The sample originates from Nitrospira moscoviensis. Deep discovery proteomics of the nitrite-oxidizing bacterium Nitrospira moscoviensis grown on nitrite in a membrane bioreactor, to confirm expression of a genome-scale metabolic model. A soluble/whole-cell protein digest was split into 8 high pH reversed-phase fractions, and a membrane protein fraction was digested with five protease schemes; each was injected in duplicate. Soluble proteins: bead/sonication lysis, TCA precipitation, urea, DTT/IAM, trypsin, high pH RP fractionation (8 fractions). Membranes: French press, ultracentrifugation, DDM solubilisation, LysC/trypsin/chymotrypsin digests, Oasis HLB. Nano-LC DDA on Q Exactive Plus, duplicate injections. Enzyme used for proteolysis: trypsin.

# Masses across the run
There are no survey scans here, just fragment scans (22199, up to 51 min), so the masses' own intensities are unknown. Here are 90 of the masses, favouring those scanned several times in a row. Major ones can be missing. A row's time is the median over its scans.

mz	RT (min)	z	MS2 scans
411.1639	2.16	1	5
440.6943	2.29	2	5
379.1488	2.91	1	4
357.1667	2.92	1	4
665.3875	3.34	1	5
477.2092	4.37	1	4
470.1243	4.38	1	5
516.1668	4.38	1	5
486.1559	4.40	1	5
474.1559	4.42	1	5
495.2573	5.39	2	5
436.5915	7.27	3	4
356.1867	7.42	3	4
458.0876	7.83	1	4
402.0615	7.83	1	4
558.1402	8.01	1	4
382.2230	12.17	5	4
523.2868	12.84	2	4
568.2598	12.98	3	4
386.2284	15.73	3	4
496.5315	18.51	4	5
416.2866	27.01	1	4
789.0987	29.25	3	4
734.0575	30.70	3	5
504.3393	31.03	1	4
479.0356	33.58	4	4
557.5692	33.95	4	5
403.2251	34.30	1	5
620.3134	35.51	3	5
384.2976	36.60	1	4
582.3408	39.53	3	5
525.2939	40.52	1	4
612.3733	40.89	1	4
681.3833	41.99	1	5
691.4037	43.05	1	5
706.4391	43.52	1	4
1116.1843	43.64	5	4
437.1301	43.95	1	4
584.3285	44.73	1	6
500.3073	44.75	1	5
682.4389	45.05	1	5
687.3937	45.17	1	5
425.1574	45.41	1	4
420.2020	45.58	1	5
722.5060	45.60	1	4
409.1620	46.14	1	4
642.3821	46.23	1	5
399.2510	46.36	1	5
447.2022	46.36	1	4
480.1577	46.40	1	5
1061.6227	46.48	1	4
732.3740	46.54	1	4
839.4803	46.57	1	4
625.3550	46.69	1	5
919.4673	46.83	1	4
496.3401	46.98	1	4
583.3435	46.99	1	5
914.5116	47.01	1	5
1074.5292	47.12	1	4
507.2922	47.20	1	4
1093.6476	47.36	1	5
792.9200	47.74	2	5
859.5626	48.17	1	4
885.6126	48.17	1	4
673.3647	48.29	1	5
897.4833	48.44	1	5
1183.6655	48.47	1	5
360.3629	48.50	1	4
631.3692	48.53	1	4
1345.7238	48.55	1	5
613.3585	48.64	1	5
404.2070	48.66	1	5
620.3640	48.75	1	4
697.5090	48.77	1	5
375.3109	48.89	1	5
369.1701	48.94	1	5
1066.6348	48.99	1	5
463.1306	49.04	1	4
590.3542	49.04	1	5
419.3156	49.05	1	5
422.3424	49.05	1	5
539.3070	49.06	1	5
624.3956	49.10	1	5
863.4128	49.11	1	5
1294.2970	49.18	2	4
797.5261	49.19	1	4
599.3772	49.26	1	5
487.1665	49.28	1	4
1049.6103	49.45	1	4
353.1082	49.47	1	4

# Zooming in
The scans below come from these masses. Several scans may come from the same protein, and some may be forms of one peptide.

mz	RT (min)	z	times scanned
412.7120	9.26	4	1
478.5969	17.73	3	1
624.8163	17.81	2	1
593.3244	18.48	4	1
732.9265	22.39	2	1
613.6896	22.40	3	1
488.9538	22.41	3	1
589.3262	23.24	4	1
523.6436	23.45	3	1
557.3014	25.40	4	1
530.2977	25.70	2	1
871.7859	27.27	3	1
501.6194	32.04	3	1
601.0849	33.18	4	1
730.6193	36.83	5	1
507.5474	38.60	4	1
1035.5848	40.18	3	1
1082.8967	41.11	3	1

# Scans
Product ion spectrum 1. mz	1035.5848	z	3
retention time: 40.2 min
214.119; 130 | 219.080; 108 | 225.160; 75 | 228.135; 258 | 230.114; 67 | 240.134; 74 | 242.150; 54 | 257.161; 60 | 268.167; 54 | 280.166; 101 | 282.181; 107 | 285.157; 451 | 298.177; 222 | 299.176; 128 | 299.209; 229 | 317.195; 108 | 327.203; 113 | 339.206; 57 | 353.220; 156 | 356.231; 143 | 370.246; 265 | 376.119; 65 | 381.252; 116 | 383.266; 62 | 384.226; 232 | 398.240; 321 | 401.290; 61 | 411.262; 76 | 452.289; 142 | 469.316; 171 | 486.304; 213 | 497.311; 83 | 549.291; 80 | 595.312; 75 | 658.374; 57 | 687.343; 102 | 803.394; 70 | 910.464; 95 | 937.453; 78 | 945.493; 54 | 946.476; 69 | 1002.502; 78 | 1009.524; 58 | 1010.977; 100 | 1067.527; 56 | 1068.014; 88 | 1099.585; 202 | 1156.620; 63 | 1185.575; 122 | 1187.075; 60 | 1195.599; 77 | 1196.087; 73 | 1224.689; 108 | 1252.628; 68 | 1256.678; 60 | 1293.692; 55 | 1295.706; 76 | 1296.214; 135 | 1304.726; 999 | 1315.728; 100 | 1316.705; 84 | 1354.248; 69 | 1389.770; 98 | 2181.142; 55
Explained peaks: 401.290 -> y(3) +IIR; 1315.728 -> y(11); 658.374 -> y(11)(2+); 1099.585 -> y(19)(2+); 1304.726 -> y(23)(2+); 1354.248 -> y(24)(2+) +V; 1389.770 -> y(25)(2+) +A; 228.135 -> b(3) +LGG; 327.203 -> b(4) +V; 398.240 -> b(5) +A; 497.311 -> b(6) +V; 2181.142 -> y(19)-NH3; 1295.706 -> y(23)-H2O(2+); 1296.214 -> y(23)-NH3(2+); 299.209 -> a(4); 370.246 -> a(5); 469.316 -> a(6); 214.119 -> GGV internal; 268.167 -> AVP internal; 280.166 -> PSL-H2O internal; 285.157 -> GGVA internal; 298.177 -> PSL internal; 411.262 -> PSLI internal
Possible peptides:
#1 LGGVAVPSLIPLLVSEEDEIRQSATEIIR - 0.90
From: HEAT repeat domain-containing protein (NITMOv2_4495, A0A0K2GJ17)

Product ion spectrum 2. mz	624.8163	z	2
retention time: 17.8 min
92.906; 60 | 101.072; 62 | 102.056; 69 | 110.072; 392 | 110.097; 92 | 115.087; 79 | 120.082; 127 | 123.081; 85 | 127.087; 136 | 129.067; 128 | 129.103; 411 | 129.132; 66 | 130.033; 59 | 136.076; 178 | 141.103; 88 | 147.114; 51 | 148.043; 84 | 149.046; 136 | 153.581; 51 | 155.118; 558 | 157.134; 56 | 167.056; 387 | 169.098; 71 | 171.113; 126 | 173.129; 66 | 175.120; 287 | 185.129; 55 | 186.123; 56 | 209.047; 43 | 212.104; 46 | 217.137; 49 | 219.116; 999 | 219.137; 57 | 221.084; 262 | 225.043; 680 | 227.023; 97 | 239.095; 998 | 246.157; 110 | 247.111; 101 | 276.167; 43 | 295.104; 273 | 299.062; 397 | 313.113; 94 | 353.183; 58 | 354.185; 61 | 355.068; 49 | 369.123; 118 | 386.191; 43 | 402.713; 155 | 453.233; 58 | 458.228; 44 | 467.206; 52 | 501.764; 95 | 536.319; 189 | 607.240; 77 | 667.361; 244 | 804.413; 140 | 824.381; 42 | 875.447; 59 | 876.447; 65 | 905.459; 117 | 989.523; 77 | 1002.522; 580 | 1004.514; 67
Explained peaks: 175.120 -> y(1) +R; 276.167 -> y(2) +T; 536.319 -> y(4) +FL; 667.361 -> y(5) +M; 804.413 -> y(6) +H; 402.713 -> y(6)(2+); 905.459 -> y(7) +T; 453.233 -> y(7)(2+); 1002.522 -> y(8) +P; 501.764 -> y(8)(2+); 247.111 -> b(2) +M[Oxidation]V; 219.116 -> a(2); 467.206 -> PTHM internal; 110.072 -> immonium H; 120.082 -> immonium F
Possible peptides:
#1 M[Oxidation]VPTHMFLTR - 0.99
From: Pyruvoyl-dependent arginine decarboxylase AaxB (pdaD, A0A0K2GIA2)

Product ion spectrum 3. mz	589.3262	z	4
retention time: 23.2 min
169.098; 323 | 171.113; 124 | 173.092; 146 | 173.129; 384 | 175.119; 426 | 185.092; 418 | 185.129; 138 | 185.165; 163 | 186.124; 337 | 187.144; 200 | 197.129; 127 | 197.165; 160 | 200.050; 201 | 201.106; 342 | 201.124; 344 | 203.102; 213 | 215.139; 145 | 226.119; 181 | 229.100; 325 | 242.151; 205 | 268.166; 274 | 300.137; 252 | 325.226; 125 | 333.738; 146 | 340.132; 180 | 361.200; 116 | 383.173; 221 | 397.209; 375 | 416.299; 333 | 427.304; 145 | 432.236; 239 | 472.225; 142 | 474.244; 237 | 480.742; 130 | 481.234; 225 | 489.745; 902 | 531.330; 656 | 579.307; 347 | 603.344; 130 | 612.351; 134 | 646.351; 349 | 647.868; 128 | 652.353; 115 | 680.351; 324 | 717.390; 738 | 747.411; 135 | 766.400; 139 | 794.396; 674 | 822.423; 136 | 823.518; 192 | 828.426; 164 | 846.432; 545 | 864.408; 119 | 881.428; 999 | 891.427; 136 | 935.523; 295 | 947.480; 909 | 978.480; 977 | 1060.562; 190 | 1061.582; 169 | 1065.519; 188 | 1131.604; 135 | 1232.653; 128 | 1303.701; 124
Explained peaks: 416.299 -> y(3) +RLK; 531.330 -> y(4) +D; 646.351 -> y(5) +D; 717.390 -> y(6) +A; 846.432 -> y(7) +E; 947.480 -> y(8) +T; 474.244 -> y(8)(2+); 1060.562 -> y(9) +L; 1131.604 -> y(10) +A; 1232.653 -> y(11) +T; 1303.701 -> y(12) +A; 652.353 -> y(12)(2+); 766.400 -> y(14)(2+) +PM; 427.304 -> b(4); 823.518 -> b(8); 612.351 -> b(12)(2+); 647.868 -> b(13)(2+) +A; 432.236 -> b(13)(3+); 828.426 -> y(7)-H2O; 603.344 -> b(12)-H2O(2+); 268.166 -> PAV internal; 300.137 -> PMA internal; 397.209 -> PAVE internal; 472.225 -> PMATA internal
Possible peptides:
#1 KIGKPAVEPMATALTEADDRLK - 0.99
From: HEAT repeat domain-containing protein (NITMOv2_4495, A0A0K2GJ17)
Probable co-eluting peptide: ISPSNTFAWR (2+, m/z 589.80): 175.119 -> y(1); 201.124 -> b(2); 361.200 -> y(2); 579.307 -> y(4); 680.351 -> y(5); 794.396 -> y(6); 881.428 -> y(7); 978.480 -> y(8); 1065.519 -> y(9)

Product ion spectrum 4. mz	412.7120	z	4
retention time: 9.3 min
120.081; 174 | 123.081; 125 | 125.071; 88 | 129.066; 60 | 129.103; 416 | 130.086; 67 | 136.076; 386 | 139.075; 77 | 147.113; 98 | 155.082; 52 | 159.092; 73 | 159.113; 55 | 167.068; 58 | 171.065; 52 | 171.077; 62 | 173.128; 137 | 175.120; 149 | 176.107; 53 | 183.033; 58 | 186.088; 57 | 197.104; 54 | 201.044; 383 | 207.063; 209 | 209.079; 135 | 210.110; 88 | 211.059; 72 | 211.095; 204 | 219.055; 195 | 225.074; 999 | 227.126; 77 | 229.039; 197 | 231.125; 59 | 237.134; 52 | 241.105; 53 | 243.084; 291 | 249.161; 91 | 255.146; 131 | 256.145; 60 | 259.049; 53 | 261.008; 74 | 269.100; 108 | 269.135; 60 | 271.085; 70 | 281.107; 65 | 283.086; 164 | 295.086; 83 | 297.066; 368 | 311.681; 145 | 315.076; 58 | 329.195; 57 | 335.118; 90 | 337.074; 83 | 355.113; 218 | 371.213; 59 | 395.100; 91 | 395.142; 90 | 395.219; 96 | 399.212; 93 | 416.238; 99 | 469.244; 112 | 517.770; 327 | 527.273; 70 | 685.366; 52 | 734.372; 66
Explained peaks: 175.120 -> y(1) +R; 329.195 -> y(3) +GP; 311.681 -> y(5)(2+) +HR; 469.244 -> y(7)(2+) +WE; 517.770 -> y(8)(2+) +P; 399.212 -> b(4); 527.273 -> b(5) +Q; 255.146 -> y(2)-NH3; 734.372 -> y(6)-NH3; 197.104 -> b(2)-NH3; 159.092 -> immonium W
Possible peptides:
#1 GRGQQSPWEHRGPR - 0.99
From: Putative periplasmic serine endoprotease DegP-like (NITMOv2_0222, A0A0K2G6R1)

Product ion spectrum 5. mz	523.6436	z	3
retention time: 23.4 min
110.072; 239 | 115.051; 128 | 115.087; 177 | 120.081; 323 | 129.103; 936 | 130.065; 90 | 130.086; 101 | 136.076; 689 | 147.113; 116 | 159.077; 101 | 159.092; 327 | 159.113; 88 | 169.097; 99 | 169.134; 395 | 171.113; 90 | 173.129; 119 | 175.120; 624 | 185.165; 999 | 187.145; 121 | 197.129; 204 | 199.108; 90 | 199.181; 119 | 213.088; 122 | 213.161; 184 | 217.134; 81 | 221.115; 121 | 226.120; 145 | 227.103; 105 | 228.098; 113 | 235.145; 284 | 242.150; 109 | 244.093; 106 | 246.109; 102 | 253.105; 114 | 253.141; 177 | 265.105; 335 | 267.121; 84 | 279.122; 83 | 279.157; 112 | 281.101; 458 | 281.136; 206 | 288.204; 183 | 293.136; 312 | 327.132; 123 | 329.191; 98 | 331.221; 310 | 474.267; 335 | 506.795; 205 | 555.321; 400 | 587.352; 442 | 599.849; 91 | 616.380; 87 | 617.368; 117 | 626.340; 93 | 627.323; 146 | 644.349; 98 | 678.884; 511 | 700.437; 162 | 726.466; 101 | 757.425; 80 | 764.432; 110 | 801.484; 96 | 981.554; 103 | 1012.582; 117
Explained peaks: 175.120 -> y(1) +R; 331.221 -> y(2) +R; 644.349 -> y(5) +PTD; 757.425 -> y(6) +I; 599.849 -> y(11)(2+); 678.884 -> y(13)(2+) +SA; 213.161 -> b(2) +LV; 626.340 -> y(5)-H2O; 627.323 -> y(5)-NH3; 981.554 -> y(9)-NH3; 185.165 -> a(2); 228.098 -> SAS-H2O internal; 242.150 -> GLA internal; 246.109 -> SAS internal
Possible peptides:
#1 LVSASIGLAIPTDRR - 0.90
From: Pyruvoyl-dependent arginine decarboxylase AaxB (pdaD, A0A0K2GIA2)

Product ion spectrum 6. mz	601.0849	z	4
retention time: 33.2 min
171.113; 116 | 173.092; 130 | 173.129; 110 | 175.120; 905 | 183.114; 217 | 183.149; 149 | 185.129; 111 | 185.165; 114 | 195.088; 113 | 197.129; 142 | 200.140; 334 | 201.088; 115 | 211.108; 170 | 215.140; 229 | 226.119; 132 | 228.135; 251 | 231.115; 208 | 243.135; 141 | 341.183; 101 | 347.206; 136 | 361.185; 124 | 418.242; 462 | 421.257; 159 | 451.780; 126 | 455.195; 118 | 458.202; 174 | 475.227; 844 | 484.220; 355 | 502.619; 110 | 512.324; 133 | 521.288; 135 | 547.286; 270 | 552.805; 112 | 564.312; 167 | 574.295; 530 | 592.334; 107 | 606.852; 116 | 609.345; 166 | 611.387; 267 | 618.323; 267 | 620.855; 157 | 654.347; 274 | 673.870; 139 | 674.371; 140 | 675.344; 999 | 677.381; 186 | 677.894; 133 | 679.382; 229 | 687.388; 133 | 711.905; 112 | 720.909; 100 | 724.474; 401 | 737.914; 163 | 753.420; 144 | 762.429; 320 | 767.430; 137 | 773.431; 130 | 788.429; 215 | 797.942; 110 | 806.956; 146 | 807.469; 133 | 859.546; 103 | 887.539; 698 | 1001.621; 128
Explained peaks: 175.120 -> y(1) +R; 347.206 -> y(3) +AT; 418.242 -> y(4) +A; 547.286 -> y(5) +E; 618.323 -> y(6) +A; 675.344 -> y(7) +G; 788.429 -> y(8) +I; 195.088 -> b(2) +HG; 521.288 -> b(5) +INV; 564.312 -> b(10)(2+); 620.855 -> b(11)(2+) +I; 720.909 -> b(13)(2+) +IS; 806.956 -> b(15)(2+) +TA; 711.905 -> b(13)-H2O(2+); 762.429 -> b(14)-H2O(2+); 797.942 -> b(15)-H2O(2+); 421.257 -> VAHI internal; 512.324 -> IREI internal
Possible peptides:
#1 HGINVAHIREIISTAIGAEAATR via the M+1 peak - 0.99
From: Cation efflux system protein CzcA (czcA, A0A0K2GDU9)

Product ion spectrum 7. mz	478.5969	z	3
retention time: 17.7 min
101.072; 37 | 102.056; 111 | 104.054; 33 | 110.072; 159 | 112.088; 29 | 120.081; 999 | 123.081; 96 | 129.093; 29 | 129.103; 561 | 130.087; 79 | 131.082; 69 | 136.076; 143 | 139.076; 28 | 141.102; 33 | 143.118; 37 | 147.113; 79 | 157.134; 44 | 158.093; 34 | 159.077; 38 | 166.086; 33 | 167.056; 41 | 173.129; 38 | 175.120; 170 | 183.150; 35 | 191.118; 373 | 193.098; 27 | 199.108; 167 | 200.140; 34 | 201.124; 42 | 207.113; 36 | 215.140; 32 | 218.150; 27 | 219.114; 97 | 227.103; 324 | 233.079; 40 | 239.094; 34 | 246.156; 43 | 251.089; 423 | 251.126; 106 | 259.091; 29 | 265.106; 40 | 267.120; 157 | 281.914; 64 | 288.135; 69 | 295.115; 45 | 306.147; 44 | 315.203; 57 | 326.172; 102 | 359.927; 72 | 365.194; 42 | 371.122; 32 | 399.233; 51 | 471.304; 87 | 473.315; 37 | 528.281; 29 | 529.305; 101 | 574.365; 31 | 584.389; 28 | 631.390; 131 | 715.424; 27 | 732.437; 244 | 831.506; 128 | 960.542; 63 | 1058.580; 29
Explained peaks: 175.120 -> y(1) +R; 473.315 -> y(4) +GKL; 574.365 -> y(5) +T; 631.390 -> y(6) +G; 732.437 -> y(7) +T; 831.506 -> y(8) +V; 960.542 -> y(9) +E; 529.305 -> y(10)(2+) +P; 219.114 -> b(2) +AF; 306.147 -> b(3) +S; 158.093 -> y(1)-NH3; 200.140 -> y(3)-NH3(2+); 288.135 -> b(3)-H2O; 191.118 -> a(2); 326.172 -> PEV internal; 102.056 -> immonium E; 112.088 -> immonium R-NH3; 120.081 -> immonium F
Possible peptides:
#1 AFSAPEVTGTGKLR - 0.99
From: ACT domain-containing protein (NITMOv2_2302, A0A0K2GCP3)

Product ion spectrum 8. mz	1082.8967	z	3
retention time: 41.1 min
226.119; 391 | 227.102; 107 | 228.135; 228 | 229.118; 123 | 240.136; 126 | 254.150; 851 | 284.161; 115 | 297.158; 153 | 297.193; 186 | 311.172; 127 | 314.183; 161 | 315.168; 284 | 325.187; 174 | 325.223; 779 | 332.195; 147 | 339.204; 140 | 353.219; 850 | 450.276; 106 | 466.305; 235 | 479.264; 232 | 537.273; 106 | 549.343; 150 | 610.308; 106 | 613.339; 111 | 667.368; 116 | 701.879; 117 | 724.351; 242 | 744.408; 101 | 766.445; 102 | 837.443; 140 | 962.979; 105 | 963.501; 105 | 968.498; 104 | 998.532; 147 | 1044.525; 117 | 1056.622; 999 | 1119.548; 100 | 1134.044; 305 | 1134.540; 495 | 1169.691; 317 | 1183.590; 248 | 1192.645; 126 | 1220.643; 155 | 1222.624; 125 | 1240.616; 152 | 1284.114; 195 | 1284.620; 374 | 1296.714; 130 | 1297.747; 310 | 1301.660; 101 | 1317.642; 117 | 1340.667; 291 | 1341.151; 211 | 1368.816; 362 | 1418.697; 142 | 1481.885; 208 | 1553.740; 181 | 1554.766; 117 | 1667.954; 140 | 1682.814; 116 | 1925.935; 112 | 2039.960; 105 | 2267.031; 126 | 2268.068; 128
Explained peaks: 332.195 -> y(3) +QGK; 479.264 -> y(4) +F; 240.136 -> y(4)(2+); 610.308 -> y(5) +M; 724.351 -> y(7) +GG; 837.443 -> y(8) +L; 1553.740 -> y(14); 1682.814 -> y(15) +E; 962.979 -> y(17)(2+) +EL; 2039.960 -> y(18) +D; 1134.044 -> y(21)(2+) +GGL; 1183.590 -> y(22)(2+) +V; 1240.616 -> y(23)(2+) +N; 1284.114 -> y(24)(2+) +S; 1340.667 -> y(25)(2+) +I; 1418.697 -> y(27)(2+) +GV; 314.183 -> y(3)-H2O; 315.168 -> y(3)-NH3; 450.276 -> b(5)-H2O; 549.343 -> b(6)-H2O; 228.135 -> GGL internal; 254.150 -> PVG internal; 353.219 -> PVGV internal; 466.305 -> PVGVI internal; 1134.540 -> y(21)(2+)+i; 1284.620 -> y(24)(2+)+i
Possible peptides:
#1 TLPVGVISNVGGLDELESNLRDMLGGMFQGK - 0.99
From: ATP-dependent protease ATPase subunit HslU (hslU, A0A0K2G716)

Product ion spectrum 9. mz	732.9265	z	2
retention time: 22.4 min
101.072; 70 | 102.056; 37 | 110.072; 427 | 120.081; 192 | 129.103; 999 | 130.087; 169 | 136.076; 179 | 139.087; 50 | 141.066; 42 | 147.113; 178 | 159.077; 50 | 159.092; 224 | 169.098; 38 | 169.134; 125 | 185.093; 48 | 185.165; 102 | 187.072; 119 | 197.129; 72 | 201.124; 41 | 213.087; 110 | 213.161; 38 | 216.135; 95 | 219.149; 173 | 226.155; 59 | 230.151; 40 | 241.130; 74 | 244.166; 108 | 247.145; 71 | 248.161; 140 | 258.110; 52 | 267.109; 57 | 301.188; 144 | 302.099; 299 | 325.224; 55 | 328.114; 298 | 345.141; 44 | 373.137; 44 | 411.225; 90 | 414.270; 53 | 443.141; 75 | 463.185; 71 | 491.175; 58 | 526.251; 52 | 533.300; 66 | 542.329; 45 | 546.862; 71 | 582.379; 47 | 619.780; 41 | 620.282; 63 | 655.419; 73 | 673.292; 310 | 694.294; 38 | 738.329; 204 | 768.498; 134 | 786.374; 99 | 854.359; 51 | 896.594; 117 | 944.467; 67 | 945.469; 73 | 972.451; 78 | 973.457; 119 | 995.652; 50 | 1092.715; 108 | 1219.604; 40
Explained peaks: 147.113 -> y(1) +K; 244.166 -> y(2) +P; 301.188 -> y(3) +G; 414.270 -> y(4) +I; 542.329 -> y(5) +Q; 655.419 -> y(6) +I; 768.498 -> y(7) +L; 896.594 -> y(8) +K; 1092.715 -> y(10) +PV; 546.862 -> y(10)(2+); 582.379 -> y(11)(2+) +A; 187.072 -> b(2) +AD; 302.099 -> b(3) +D; 373.137 -> b(4) +A; 129.103 -> y(1)-H2O; 130.087 -> y(1)-NH3; 226.155 -> y(2)-H2O; 159.077 -> a(2); 345.141 -> a(4); 325.224 -> PVK internal; 101.072 -> immonium Q
Possible peptides:
#1 ADDAPVKLIQIGPK - 0.99
From: HEAT repeat domain-containing protein (NITMOv2_4495, A0A0K2GJ17)
Probable co-eluting peptide: TREGNDLWHEM[Oxidation]QESKVIDPDDYTK (4+, m/z 731.34): 248.161 -> y(2); 411.225 -> y(3); 526.251 -> y(4); 673.292 -> b(6); 738.329 -> y(6); 786.374 -> b(7); 972.451 -> b(8)

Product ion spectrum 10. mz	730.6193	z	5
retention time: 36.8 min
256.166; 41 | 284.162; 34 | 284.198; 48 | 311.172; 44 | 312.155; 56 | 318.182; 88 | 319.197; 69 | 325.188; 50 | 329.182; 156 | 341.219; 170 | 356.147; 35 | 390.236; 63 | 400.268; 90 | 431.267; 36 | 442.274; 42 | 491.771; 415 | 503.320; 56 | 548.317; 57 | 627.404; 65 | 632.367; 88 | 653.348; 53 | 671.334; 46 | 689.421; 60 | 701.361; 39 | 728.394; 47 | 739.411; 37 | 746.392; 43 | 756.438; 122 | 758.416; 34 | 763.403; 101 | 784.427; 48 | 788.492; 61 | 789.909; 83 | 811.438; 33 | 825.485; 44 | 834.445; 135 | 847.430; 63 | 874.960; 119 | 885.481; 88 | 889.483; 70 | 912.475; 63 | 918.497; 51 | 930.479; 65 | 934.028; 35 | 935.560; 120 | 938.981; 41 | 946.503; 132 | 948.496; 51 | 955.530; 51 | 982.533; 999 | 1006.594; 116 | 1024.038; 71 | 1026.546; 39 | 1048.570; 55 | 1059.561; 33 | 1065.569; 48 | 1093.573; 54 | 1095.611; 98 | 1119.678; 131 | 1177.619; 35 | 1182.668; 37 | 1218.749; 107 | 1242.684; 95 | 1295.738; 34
Explained peaks: 400.268 -> y(3) +PKR; 627.404 -> y(5) +NL; 756.438 -> y(6) +E; 885.481 -> y(7) +E; 982.533 -> y(8) +P; 491.771 -> y(8)(2+); 1095.611 -> y(9) +I; 548.317 -> y(9)(2+); 1242.684 -> y(10) +F; 329.182 -> b(3) +TLN; 442.274 -> b(4) +I; 758.416 -> b(7) +TQS; 739.411 -> y(6)-NH3; 311.172 -> b(3)-H2O; 312.155 -> b(3)-NH3; 811.438 -> b(8)-H2O; 256.166 -> ALA internal; 284.198 -> VAL internal; 318.182 -> AVF internal; 325.188 -> NLP internal; 341.219 -> LNI internal; 356.147 -> PEE internal; 431.267 -> LAVF internal
Possible peptides:
#1 TLNITQSAIGKPNKWTTVVALAVFIPEENLPKR - 0.90
From: Pyruvoyl-dependent arginine decarboxylase AaxB (pdaD, A0A0K2GIA2)
Probable co-eluting peptide: IYDRGELVFPDVIEVFHPQVITM[Oxidation]GK (4+, m/z 730.39): 847.430 -> b(7); 889.483 -> y(8); 946.503 -> b(8); 1026.546 -> y(9); 1093.573 -> b(9)

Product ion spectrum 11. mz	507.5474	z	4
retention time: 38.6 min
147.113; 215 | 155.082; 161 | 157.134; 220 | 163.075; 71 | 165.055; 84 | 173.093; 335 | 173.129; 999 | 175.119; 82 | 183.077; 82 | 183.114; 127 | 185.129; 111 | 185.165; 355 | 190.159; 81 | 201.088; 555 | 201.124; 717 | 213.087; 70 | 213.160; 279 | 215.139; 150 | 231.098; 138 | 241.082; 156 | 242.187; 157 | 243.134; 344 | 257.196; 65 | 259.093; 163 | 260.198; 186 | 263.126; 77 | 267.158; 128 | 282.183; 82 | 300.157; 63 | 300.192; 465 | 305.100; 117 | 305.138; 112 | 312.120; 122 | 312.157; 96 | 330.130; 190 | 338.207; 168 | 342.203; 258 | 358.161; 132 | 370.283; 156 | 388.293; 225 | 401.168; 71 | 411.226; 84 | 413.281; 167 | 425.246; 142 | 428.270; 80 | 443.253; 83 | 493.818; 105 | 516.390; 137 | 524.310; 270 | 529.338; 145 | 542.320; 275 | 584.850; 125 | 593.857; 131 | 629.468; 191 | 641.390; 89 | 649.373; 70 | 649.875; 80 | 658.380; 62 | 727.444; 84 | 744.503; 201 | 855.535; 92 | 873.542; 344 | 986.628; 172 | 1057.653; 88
Explained peaks: 147.113 -> y(1) +K; 260.198 -> y(2) +L; 388.293 -> y(3) +K; 516.390 -> y(4) +K; 629.468 -> y(5) +L; 744.503 -> y(6) +D; 873.542 -> y(7) +E; 986.628 -> y(8) +L; 493.818 -> y(8)(2+); 1057.653 -> y(9) +A; 529.338 -> y(9)(2+); 593.857 -> y(10)(2+) +E; 658.380 -> y(11)(2+) +E; 201.124 -> b(2) +TV; 300.192 -> b(3) +V; 413.281 -> b(4) +L; 542.320 -> b(5) +E; 641.390 -> b(6) +V; 242.187 -> y(2)-H2O; 370.283 -> y(3)-H2O; 855.535 -> y(7)-H2O; 428.270 -> y(7)-H2O(2+); 584.850 -> y(10)-H2O(2+); 649.373 -> y(11)-H2O(2+); 183.114 -> b(2)-H2O; 282.183 -> b(3)-H2O; 524.310 -> b(5)-H2O; 173.129 -> a(2); 157.134 -> AL-CO internal; 173.093 -> AE-CO internal; 183.077 -> AE-H2O internal; 185.129 -> AL internal; 185.165 -> VL-CO internal; 201.088 -> AE internal; 213.160 -> VL internal; 215.139 -> LE-CO internal; 231.098 -> EE-CO internal; 241.082 -> EE-H2O internal; 243.134 -> LE internal; 257.196 -> KK internal; 259.093 -> EE internal; 300.157 -> EVA internal; 312.120 -> AEE-H2O internal; 330.130 -> AEE internal; 342.203 -> VLE internal; 358.161 -> LED internal; 401.168 -> AEEA internal; 649.875 -> y(11)-H2O(2+)+i
Possible peptides:
#1 TVVLEVAEEALEDLKKLK - 0.99
From: HEAT repeat domain-containing protein (NITMOv2_4495, A0A0K2GJ17)

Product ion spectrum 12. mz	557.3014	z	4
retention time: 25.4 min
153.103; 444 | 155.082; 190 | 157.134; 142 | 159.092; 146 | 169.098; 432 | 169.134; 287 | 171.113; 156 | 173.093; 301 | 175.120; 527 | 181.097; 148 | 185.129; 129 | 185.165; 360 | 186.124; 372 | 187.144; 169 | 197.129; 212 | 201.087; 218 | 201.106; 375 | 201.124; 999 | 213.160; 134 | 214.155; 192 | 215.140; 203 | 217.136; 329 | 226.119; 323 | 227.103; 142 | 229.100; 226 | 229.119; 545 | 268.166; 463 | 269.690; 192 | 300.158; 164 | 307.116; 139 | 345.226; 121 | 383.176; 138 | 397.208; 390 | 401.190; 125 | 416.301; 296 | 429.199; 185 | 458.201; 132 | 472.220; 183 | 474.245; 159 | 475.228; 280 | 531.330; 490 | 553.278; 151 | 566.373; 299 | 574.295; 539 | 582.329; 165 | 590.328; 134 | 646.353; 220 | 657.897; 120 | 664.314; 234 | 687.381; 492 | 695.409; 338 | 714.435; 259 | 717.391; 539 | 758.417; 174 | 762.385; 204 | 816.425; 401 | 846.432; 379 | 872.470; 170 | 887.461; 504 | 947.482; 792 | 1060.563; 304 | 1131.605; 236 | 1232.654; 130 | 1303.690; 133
Against scan 3, the neutral mass is about 128.10 Da lighter. Recurring here: scan 3's y(6), y(7), y(8), y(8)(2+), y(9), y(10), y(11) and y(12). Shifted by that mass: that scan's b(8) to 695.409 (b(7) here).
Explained peaks: 416.301 -> y(3) +RLK; 531.330 -> y(4) +D; 646.353 -> y(5) +D; 717.391 -> y(6) +A; 846.432 -> y(7) +E; 947.482 -> y(8) +T; 474.245 -> y(8)(2+); 1060.563 -> y(9) +L; 1131.605 -> y(10) +A; 1232.654 -> y(11) +T; 1303.690 -> y(12) +A; 171.113 -> b(2) +IG; 566.373 -> b(6); 695.409 -> b(7) +E; 153.103 -> b(2)-H2O; 268.166 -> PAV internal; 397.208 -> PAVE internal; 401.190 -> PMAT internal; 458.201 -> ADDR internal
Possible peptides:
#1 IGKPAVEPMATALTEADDRLK - 0.99
From: HEAT repeat domain-containing protein (NITMOv2_4495, A0A0K2GJ17)
Probable co-eluting peptide: DLAEIVNADR (2+, m/z 558.29): 175.120 -> y(1); 229.119 -> b(2); 300.158 -> b(3); 429.199 -> b(4); 475.228 -> y(4); 574.295 -> y(5); 687.381 -> y(6); 816.425 -> y(7); 887.461 -> y(8)

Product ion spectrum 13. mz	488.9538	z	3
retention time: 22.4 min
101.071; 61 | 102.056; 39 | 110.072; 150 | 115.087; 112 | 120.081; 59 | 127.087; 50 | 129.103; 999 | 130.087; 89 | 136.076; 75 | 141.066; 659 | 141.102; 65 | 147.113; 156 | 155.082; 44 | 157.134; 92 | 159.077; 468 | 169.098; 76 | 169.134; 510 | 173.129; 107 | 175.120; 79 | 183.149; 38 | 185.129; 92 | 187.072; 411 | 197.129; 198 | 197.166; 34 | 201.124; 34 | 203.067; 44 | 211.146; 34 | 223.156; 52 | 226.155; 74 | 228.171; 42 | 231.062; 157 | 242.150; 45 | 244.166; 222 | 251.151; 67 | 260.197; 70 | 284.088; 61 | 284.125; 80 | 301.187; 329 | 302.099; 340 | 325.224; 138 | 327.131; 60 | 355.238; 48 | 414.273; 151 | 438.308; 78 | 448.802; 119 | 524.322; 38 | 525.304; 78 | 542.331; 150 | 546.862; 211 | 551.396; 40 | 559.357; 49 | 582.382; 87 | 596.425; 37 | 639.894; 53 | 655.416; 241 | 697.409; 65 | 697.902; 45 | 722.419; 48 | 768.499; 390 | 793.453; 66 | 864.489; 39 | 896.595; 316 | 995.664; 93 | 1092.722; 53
The same neutral mass as scan 9, at another charge and at about the same time. Recurring here: that scan's y(4), y(5), y(6), y(7), y(8), y(10), y(10)(2+) and y(11)(2+).
Explained peaks: 147.113 -> y(1) +K; 244.166 -> y(2) +P; 301.187 -> y(3) +G; 414.273 -> y(4) +I; 542.331 -> y(5) +Q; 655.416 -> y(6) +I; 768.499 -> y(7) +L; 896.595 -> y(8) +K; 448.802 -> y(8)(2+); 995.664 -> y(9) +V; 1092.722 -> y(10) +P; 546.862 -> y(10)(2+); 582.382 -> y(11)(2+) +A; 639.894 -> y(12)(2+) +D; 697.409 -> y(13)(2+) +D; 187.072 -> b(2) +AD; 302.099 -> b(3) +D; 129.103 -> y(1)-H2O; 130.087 -> y(1)-NH3; 226.155 -> y(2)-H2O; 525.304 -> y(5)-NH3; 284.088 -> b(3)-H2O; 159.077 -> a(2); 127.087 -> GP-CO internal; 141.102 -> AP-CO internal; 155.082 -> GP internal; 169.098 -> AP internal; 169.134 -> PV-CO internal; 197.129 -> PV internal; 203.067 -> DD-CO internal; 228.171 -> VK internal; 231.062 -> DD internal; 242.150 -> IQ internal; 284.125 -> DAP internal; 325.224 -> PVK internal; 355.238 -> LIQ internal; 438.308 -> PVKL internal; 551.396 -> PVKLI internal; 101.071 -> immonium Q
Possible peptides:
#1 ADDAPVKLIQIGPK - 0.99
From: HEAT repeat domain-containing protein (NITMOv2_4495, A0A0K2GJ17)

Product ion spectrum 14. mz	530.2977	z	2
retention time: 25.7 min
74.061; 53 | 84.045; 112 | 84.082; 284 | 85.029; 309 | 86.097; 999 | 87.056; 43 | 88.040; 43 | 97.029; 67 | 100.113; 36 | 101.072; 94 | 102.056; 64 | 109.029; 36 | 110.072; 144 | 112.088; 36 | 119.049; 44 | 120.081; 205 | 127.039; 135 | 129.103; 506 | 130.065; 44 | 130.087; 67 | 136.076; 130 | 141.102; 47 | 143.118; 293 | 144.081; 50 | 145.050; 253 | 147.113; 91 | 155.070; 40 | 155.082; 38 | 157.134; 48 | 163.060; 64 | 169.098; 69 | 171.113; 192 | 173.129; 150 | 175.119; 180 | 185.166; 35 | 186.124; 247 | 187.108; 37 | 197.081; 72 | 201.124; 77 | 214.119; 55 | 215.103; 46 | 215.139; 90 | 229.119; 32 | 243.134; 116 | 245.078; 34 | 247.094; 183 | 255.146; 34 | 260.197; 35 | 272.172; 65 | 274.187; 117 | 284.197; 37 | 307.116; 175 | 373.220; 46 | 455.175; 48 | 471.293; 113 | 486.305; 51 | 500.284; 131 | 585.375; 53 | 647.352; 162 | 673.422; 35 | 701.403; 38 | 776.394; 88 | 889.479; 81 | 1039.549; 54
Explained peaks: 175.119 -> y(1) +R; 274.187 -> y(2) +V; 500.284 -> y(4) +PE; 647.352 -> y(5) +F; 776.394 -> y(6) +E; 889.479 -> y(7) +L; 171.113 -> b(2) +AV; 284.197 -> b(3) +L; 143.118 -> a(2); 84.045 -> immonium E-H2O; 86.097 -> immonium L/I; 102.056 -> immonium E; 112.088 -> immonium R-NH3; 120.081 -> immonium F
Possible peptides:
#1 AVLEFPEVR - 0.99
From: Cation efflux system protein CzcA (czcA, A0A0K2GDU9)

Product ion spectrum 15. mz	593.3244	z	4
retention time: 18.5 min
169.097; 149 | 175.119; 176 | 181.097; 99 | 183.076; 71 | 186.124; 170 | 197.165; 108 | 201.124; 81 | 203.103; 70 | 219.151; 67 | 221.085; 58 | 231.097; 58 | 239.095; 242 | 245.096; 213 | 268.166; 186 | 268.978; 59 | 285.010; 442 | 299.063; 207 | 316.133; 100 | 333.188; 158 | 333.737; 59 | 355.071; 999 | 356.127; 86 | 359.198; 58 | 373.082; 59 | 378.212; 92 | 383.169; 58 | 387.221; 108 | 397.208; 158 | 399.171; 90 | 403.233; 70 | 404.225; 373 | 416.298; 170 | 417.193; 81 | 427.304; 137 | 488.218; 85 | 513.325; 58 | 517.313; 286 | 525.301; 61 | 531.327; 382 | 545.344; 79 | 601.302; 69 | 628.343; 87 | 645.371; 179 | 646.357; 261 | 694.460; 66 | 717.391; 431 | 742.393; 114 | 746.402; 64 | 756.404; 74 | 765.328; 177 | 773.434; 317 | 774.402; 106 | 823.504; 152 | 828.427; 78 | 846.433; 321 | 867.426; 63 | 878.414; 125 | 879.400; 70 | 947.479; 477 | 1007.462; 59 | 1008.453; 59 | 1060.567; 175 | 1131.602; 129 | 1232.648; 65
Compared with scan 3, the neutral mass is about 15.99 Da heavier. Recurring here: that scan's y(4), y(5), y(6), y(7), y(8), y(9), y(10) and y(11).
Explained peaks: 416.298 -> y(3) +RLK; 531.327 -> y(4) +D; 646.357 -> y(5) +D; 717.391 -> y(6) +A; 359.198 -> y(6)(2+); 846.433 -> y(7) +E; 947.479 -> y(8) +T; 1060.567 -> y(9) +L; 1131.602 -> y(10) +A; 1232.648 -> y(11) +T; 427.304 -> b(4); 694.460 -> b(7) +PAV; 823.504 -> b(8) +E; 628.343 -> y(5)-H2O; 828.427 -> y(7)-H2O; 525.301 -> b(10)-H2O(2+); 268.166 -> PAV internal; 316.133 -> PM[Oxidation]A internal; 397.208 -> PAVE internal; 488.218 -> PM[Oxidation]ATA internal; 601.302 -> PM[Oxidation]ATAL internal
Possible peptides:
#1 KIGKPAVEPM[Oxidation]ATALTEADDRLK - 0.99
From: HEAT repeat domain-containing protein (NITMOv2_4495, A0A0K2GJ17)
Probable co-eluting peptide: AQQHANDLEQQLASAR (3+, m/z 593.96): 175.119 -> y(1); 333.188 -> y(3); 404.225 -> y(4); 517.313 -> y(5); 645.371 -> y(6); 765.328 -> b(7); 878.414 -> b(8); 1007.462 -> b(9)

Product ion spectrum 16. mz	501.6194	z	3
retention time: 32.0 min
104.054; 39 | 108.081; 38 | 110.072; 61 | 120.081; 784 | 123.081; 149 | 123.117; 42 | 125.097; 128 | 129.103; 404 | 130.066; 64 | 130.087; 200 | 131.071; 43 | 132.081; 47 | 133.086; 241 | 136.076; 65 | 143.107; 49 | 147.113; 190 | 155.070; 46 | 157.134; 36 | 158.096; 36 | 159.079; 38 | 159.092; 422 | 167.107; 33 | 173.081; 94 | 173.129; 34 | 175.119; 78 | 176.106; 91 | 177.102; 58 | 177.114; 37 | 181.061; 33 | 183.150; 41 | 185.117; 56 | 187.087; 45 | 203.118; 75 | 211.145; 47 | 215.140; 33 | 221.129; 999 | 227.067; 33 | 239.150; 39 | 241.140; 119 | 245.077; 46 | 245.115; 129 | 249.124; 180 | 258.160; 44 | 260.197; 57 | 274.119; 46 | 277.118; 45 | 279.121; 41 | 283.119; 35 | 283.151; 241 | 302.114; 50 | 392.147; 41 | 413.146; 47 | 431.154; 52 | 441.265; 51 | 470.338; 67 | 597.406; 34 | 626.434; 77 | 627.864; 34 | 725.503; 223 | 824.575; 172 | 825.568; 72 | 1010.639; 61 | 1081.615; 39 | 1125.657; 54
Explained peaks: 147.113 -> y(1) +K; 260.197 -> y(2) +L; 470.338 -> y(4) +PL; 626.434 -> y(5) +R; 725.503 -> y(6) +V; 824.575 -> y(7) +V; 627.864 -> y(10)(2+) +EDW; 249.124 -> b(2) +TF; 129.103 -> y(1)-H2O; 130.087 -> y(1)-NH3; 221.129 -> a(2); 183.150 -> PL-CO internal; 211.145 -> PL internal; 227.067 -> ED-H2O internal; 245.077 -> ED internal; 274.119 -> DW-CO internal; 277.118 -> FE internal; 302.114 -> DW internal; 392.147 -> FED internal; 413.146 -> EDW-H2O internal; 431.154 -> EDW internal; 120.081 -> immonium F; 159.092 -> immonium W
Possible peptides:
#1 TFEDWVVRPLLK - 0.99
From: Cation efflux system protein CzcA (czcA, A0A0K2GDU9)

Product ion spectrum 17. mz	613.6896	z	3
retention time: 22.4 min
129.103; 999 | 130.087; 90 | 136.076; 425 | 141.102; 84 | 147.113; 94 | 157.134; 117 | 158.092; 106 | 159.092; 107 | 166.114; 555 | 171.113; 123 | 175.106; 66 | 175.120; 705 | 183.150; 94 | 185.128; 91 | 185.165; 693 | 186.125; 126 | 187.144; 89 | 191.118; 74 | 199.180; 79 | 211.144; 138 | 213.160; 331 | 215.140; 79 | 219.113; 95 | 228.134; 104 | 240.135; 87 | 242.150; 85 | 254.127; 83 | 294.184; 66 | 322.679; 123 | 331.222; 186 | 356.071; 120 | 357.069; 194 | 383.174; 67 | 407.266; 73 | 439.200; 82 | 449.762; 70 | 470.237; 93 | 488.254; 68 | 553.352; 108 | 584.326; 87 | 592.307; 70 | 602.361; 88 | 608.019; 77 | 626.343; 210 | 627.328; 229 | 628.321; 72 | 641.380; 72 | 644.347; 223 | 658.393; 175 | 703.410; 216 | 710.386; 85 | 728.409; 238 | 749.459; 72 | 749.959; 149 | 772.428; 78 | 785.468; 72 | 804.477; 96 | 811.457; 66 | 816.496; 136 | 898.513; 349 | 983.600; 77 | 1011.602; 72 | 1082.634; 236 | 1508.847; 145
Relative to scan 5, the neutral mass is about 270.14 Da heavier. Shared peaks include scan 5's y(1), y(2) and y(5).
Explained peaks: 175.120 -> y(1) +R; 331.222 -> y(2) +R; 166.114 -> y(2)(2+); 644.347 -> y(5) +PTD; 322.679 -> y(5)(2+); 641.380 -> b(6); 728.409 -> b(7) +S; 898.513 -> b(9) +IG; 449.762 -> b(9)(2+); 1011.602 -> b(10) +L; 1082.634 -> b(11) +A; 1508.847 -> b(15); 158.092 -> y(1)-NH3; 626.343 -> y(5)-H2O; 627.328 -> y(5)-NH3; 254.127 -> b(2)-NH3; 983.600 -> a(10); 608.019 -> precursor-NH3(3+); 242.150 -> GLA internal; 470.237 -> PTDR internal
Possible peptides:
#1 NRLVSASIGLAIPTDRR - 0.99
From: Pyruvoyl-dependent arginine decarboxylase AaxB (pdaD, A0A0K2GIA2)

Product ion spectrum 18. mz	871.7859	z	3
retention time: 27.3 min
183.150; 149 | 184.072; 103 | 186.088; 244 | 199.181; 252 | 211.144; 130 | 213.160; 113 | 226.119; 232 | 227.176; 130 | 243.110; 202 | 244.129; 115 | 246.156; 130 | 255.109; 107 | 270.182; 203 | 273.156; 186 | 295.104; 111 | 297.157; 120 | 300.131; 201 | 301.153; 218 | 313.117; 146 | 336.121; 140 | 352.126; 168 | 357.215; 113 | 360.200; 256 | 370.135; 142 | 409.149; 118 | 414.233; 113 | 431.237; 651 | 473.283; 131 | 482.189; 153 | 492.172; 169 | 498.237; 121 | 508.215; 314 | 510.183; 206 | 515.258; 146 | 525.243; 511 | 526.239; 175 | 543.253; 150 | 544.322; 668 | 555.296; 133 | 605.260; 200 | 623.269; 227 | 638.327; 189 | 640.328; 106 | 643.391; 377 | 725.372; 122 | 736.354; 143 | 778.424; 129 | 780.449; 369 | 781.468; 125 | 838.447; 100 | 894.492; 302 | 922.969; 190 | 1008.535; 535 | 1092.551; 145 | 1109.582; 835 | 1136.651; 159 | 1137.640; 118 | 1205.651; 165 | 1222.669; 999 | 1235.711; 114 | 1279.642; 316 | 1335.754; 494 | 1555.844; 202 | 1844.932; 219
Explained peaks: 246.156 -> y(2) +AR; 360.200 -> y(3) +N; 431.237 -> y(4) +A; 544.322 -> y(5) +I; 643.391 -> y(6) +V; 780.449 -> y(7) +H; 894.492 -> y(8) +N; 1008.535 -> y(9) +N; 1109.582 -> y(10) +T; 555.296 -> y(10)(2+); 1222.669 -> y(11) +L; 1335.754 -> y(12) +I; 1555.844 -> y(14) +GY; 778.424 -> y(14)(2+); 1844.932 -> y(17) +SSD; 922.969 -> y(17)(2+); 243.110 -> b(3) +GGQ; 300.131 -> b(4) +G; 543.253 -> b(7) +SGV; 1092.551 -> y(10)-NH3; 1205.651 -> y(11)-NH3; 370.135 -> b(5)-NH3; 525.243 -> b(7)-H2O; 638.327 -> b(8)-H2O; 838.447 -> b(10)-H2O; 515.258 -> a(7); 186.088 -> GQ internal; 199.181 -> II-CO internal; 213.160 -> VI internal; 226.119 -> SGV-H2O internal; 227.176 -> II internal; 244.129 -> SGV internal; 270.182 -> GVI internal; 301.153 -> GSGV internal; 336.121 -> DGY internal; 357.215 -> SGVI internal
Possible peptides:
#1 GGQGSGVIISSDGYILTNNHVIANAR - 0.99
From: Putative periplasmic serine endoprotease DegP-like (NITMOv2_0222, A0A0K2G6R1)

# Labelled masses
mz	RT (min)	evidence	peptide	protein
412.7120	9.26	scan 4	GRGQQSPWEHRGPR	Putative periplasmic serine endoprotease DegP-like (A0A0K2G6R1)
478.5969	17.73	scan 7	AFSAPEVTGTGKLR	ACT domain-containing protein (A0A0K2GCP3)
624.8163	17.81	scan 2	M[Oxidation]VPTHMFLTR	pdaD
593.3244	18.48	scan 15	KIGKPAVEPM[Oxidation]ATALTEADDRLK	HEAT repeat domain-containing protein (A0A0K2GJ17)
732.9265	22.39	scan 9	ADDAPVKLIQIGPK	HEAT repeat domain-containing protein (A0A0K2GJ17)
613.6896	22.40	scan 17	NRLVSASIGLAIPTDRR	pdaD
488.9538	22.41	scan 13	ADDAPVKLIQIGPK	HEAT repeat domain-containing protein (A0A0K2GJ17)
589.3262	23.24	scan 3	KIGKPAVEPMATALTEADDRLK	HEAT repeat domain-containing protein (A0A0K2GJ17)
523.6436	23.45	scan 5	LVSASIGLAIPTDRR	pdaD
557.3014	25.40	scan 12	IGKPAVEPMATALTEADDRLK	HEAT repeat domain-containing protein (A0A0K2GJ17)
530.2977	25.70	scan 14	AVLEFPEVR	czcA
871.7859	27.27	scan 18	GGQGSGVIISSDGYILTNNHVIANAR	Putative periplasmic serine endoprotease DegP-like (A0A0K2G6R1)
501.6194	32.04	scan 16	TFEDWVVRPLLK	czcA
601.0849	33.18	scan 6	HGINVAHIREIISTAIGAEAATR via the M+1 peak	czcA
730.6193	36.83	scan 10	TLNITQSAIGKPNKWTTVVALAVFIPEENLPKR	pdaD
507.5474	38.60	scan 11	TVVLEVAEEALEDLKKLK	HEAT repeat domain-containing protein (A0A0K2GJ17)
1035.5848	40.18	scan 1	LGGVAVPSLIPLLVSEEDEIRQSATEIIR	HEAT repeat domain-containing protein (A0A0K2GJ17)
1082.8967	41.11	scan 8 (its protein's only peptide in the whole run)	TLPVGVISNVGGLDELESNLRDMLGGMFQGK	hslU (rests on one peptide)

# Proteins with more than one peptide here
- Scans 1, 3, 9, 11, 12, 13 and 15: 5 peptides of HEAT repeat domain-containing protein (NITMOv2_4495, A0A0K2GJ17). These scans cover residues 2-15, 51-68 and 157-207 of its 235 residues.
- Scans 2, 5, 10 and 17: 4 peptides of Pyruvoyl-dependent arginine decarboxylase AaxB (pdaD, A0A0K2GIA2). These scans cover residues 1-10, 78-94 and 154-186 of its 189 residues.
- Scans 4 and 18: 2 peptides of Putative periplasmic serine endoprotease DegP-like (NITMOv2_0222, A0A0K2G6R1). These scans cover residues 99-138 of its 492 residues.
- Scans 6, 14 and 16: 3 peptides of Cation efflux system protein CzcA (czcA, A0A0K2GDU9). These scans cover residues 165-176, 594-602 and 736-758 of its 1055 residues.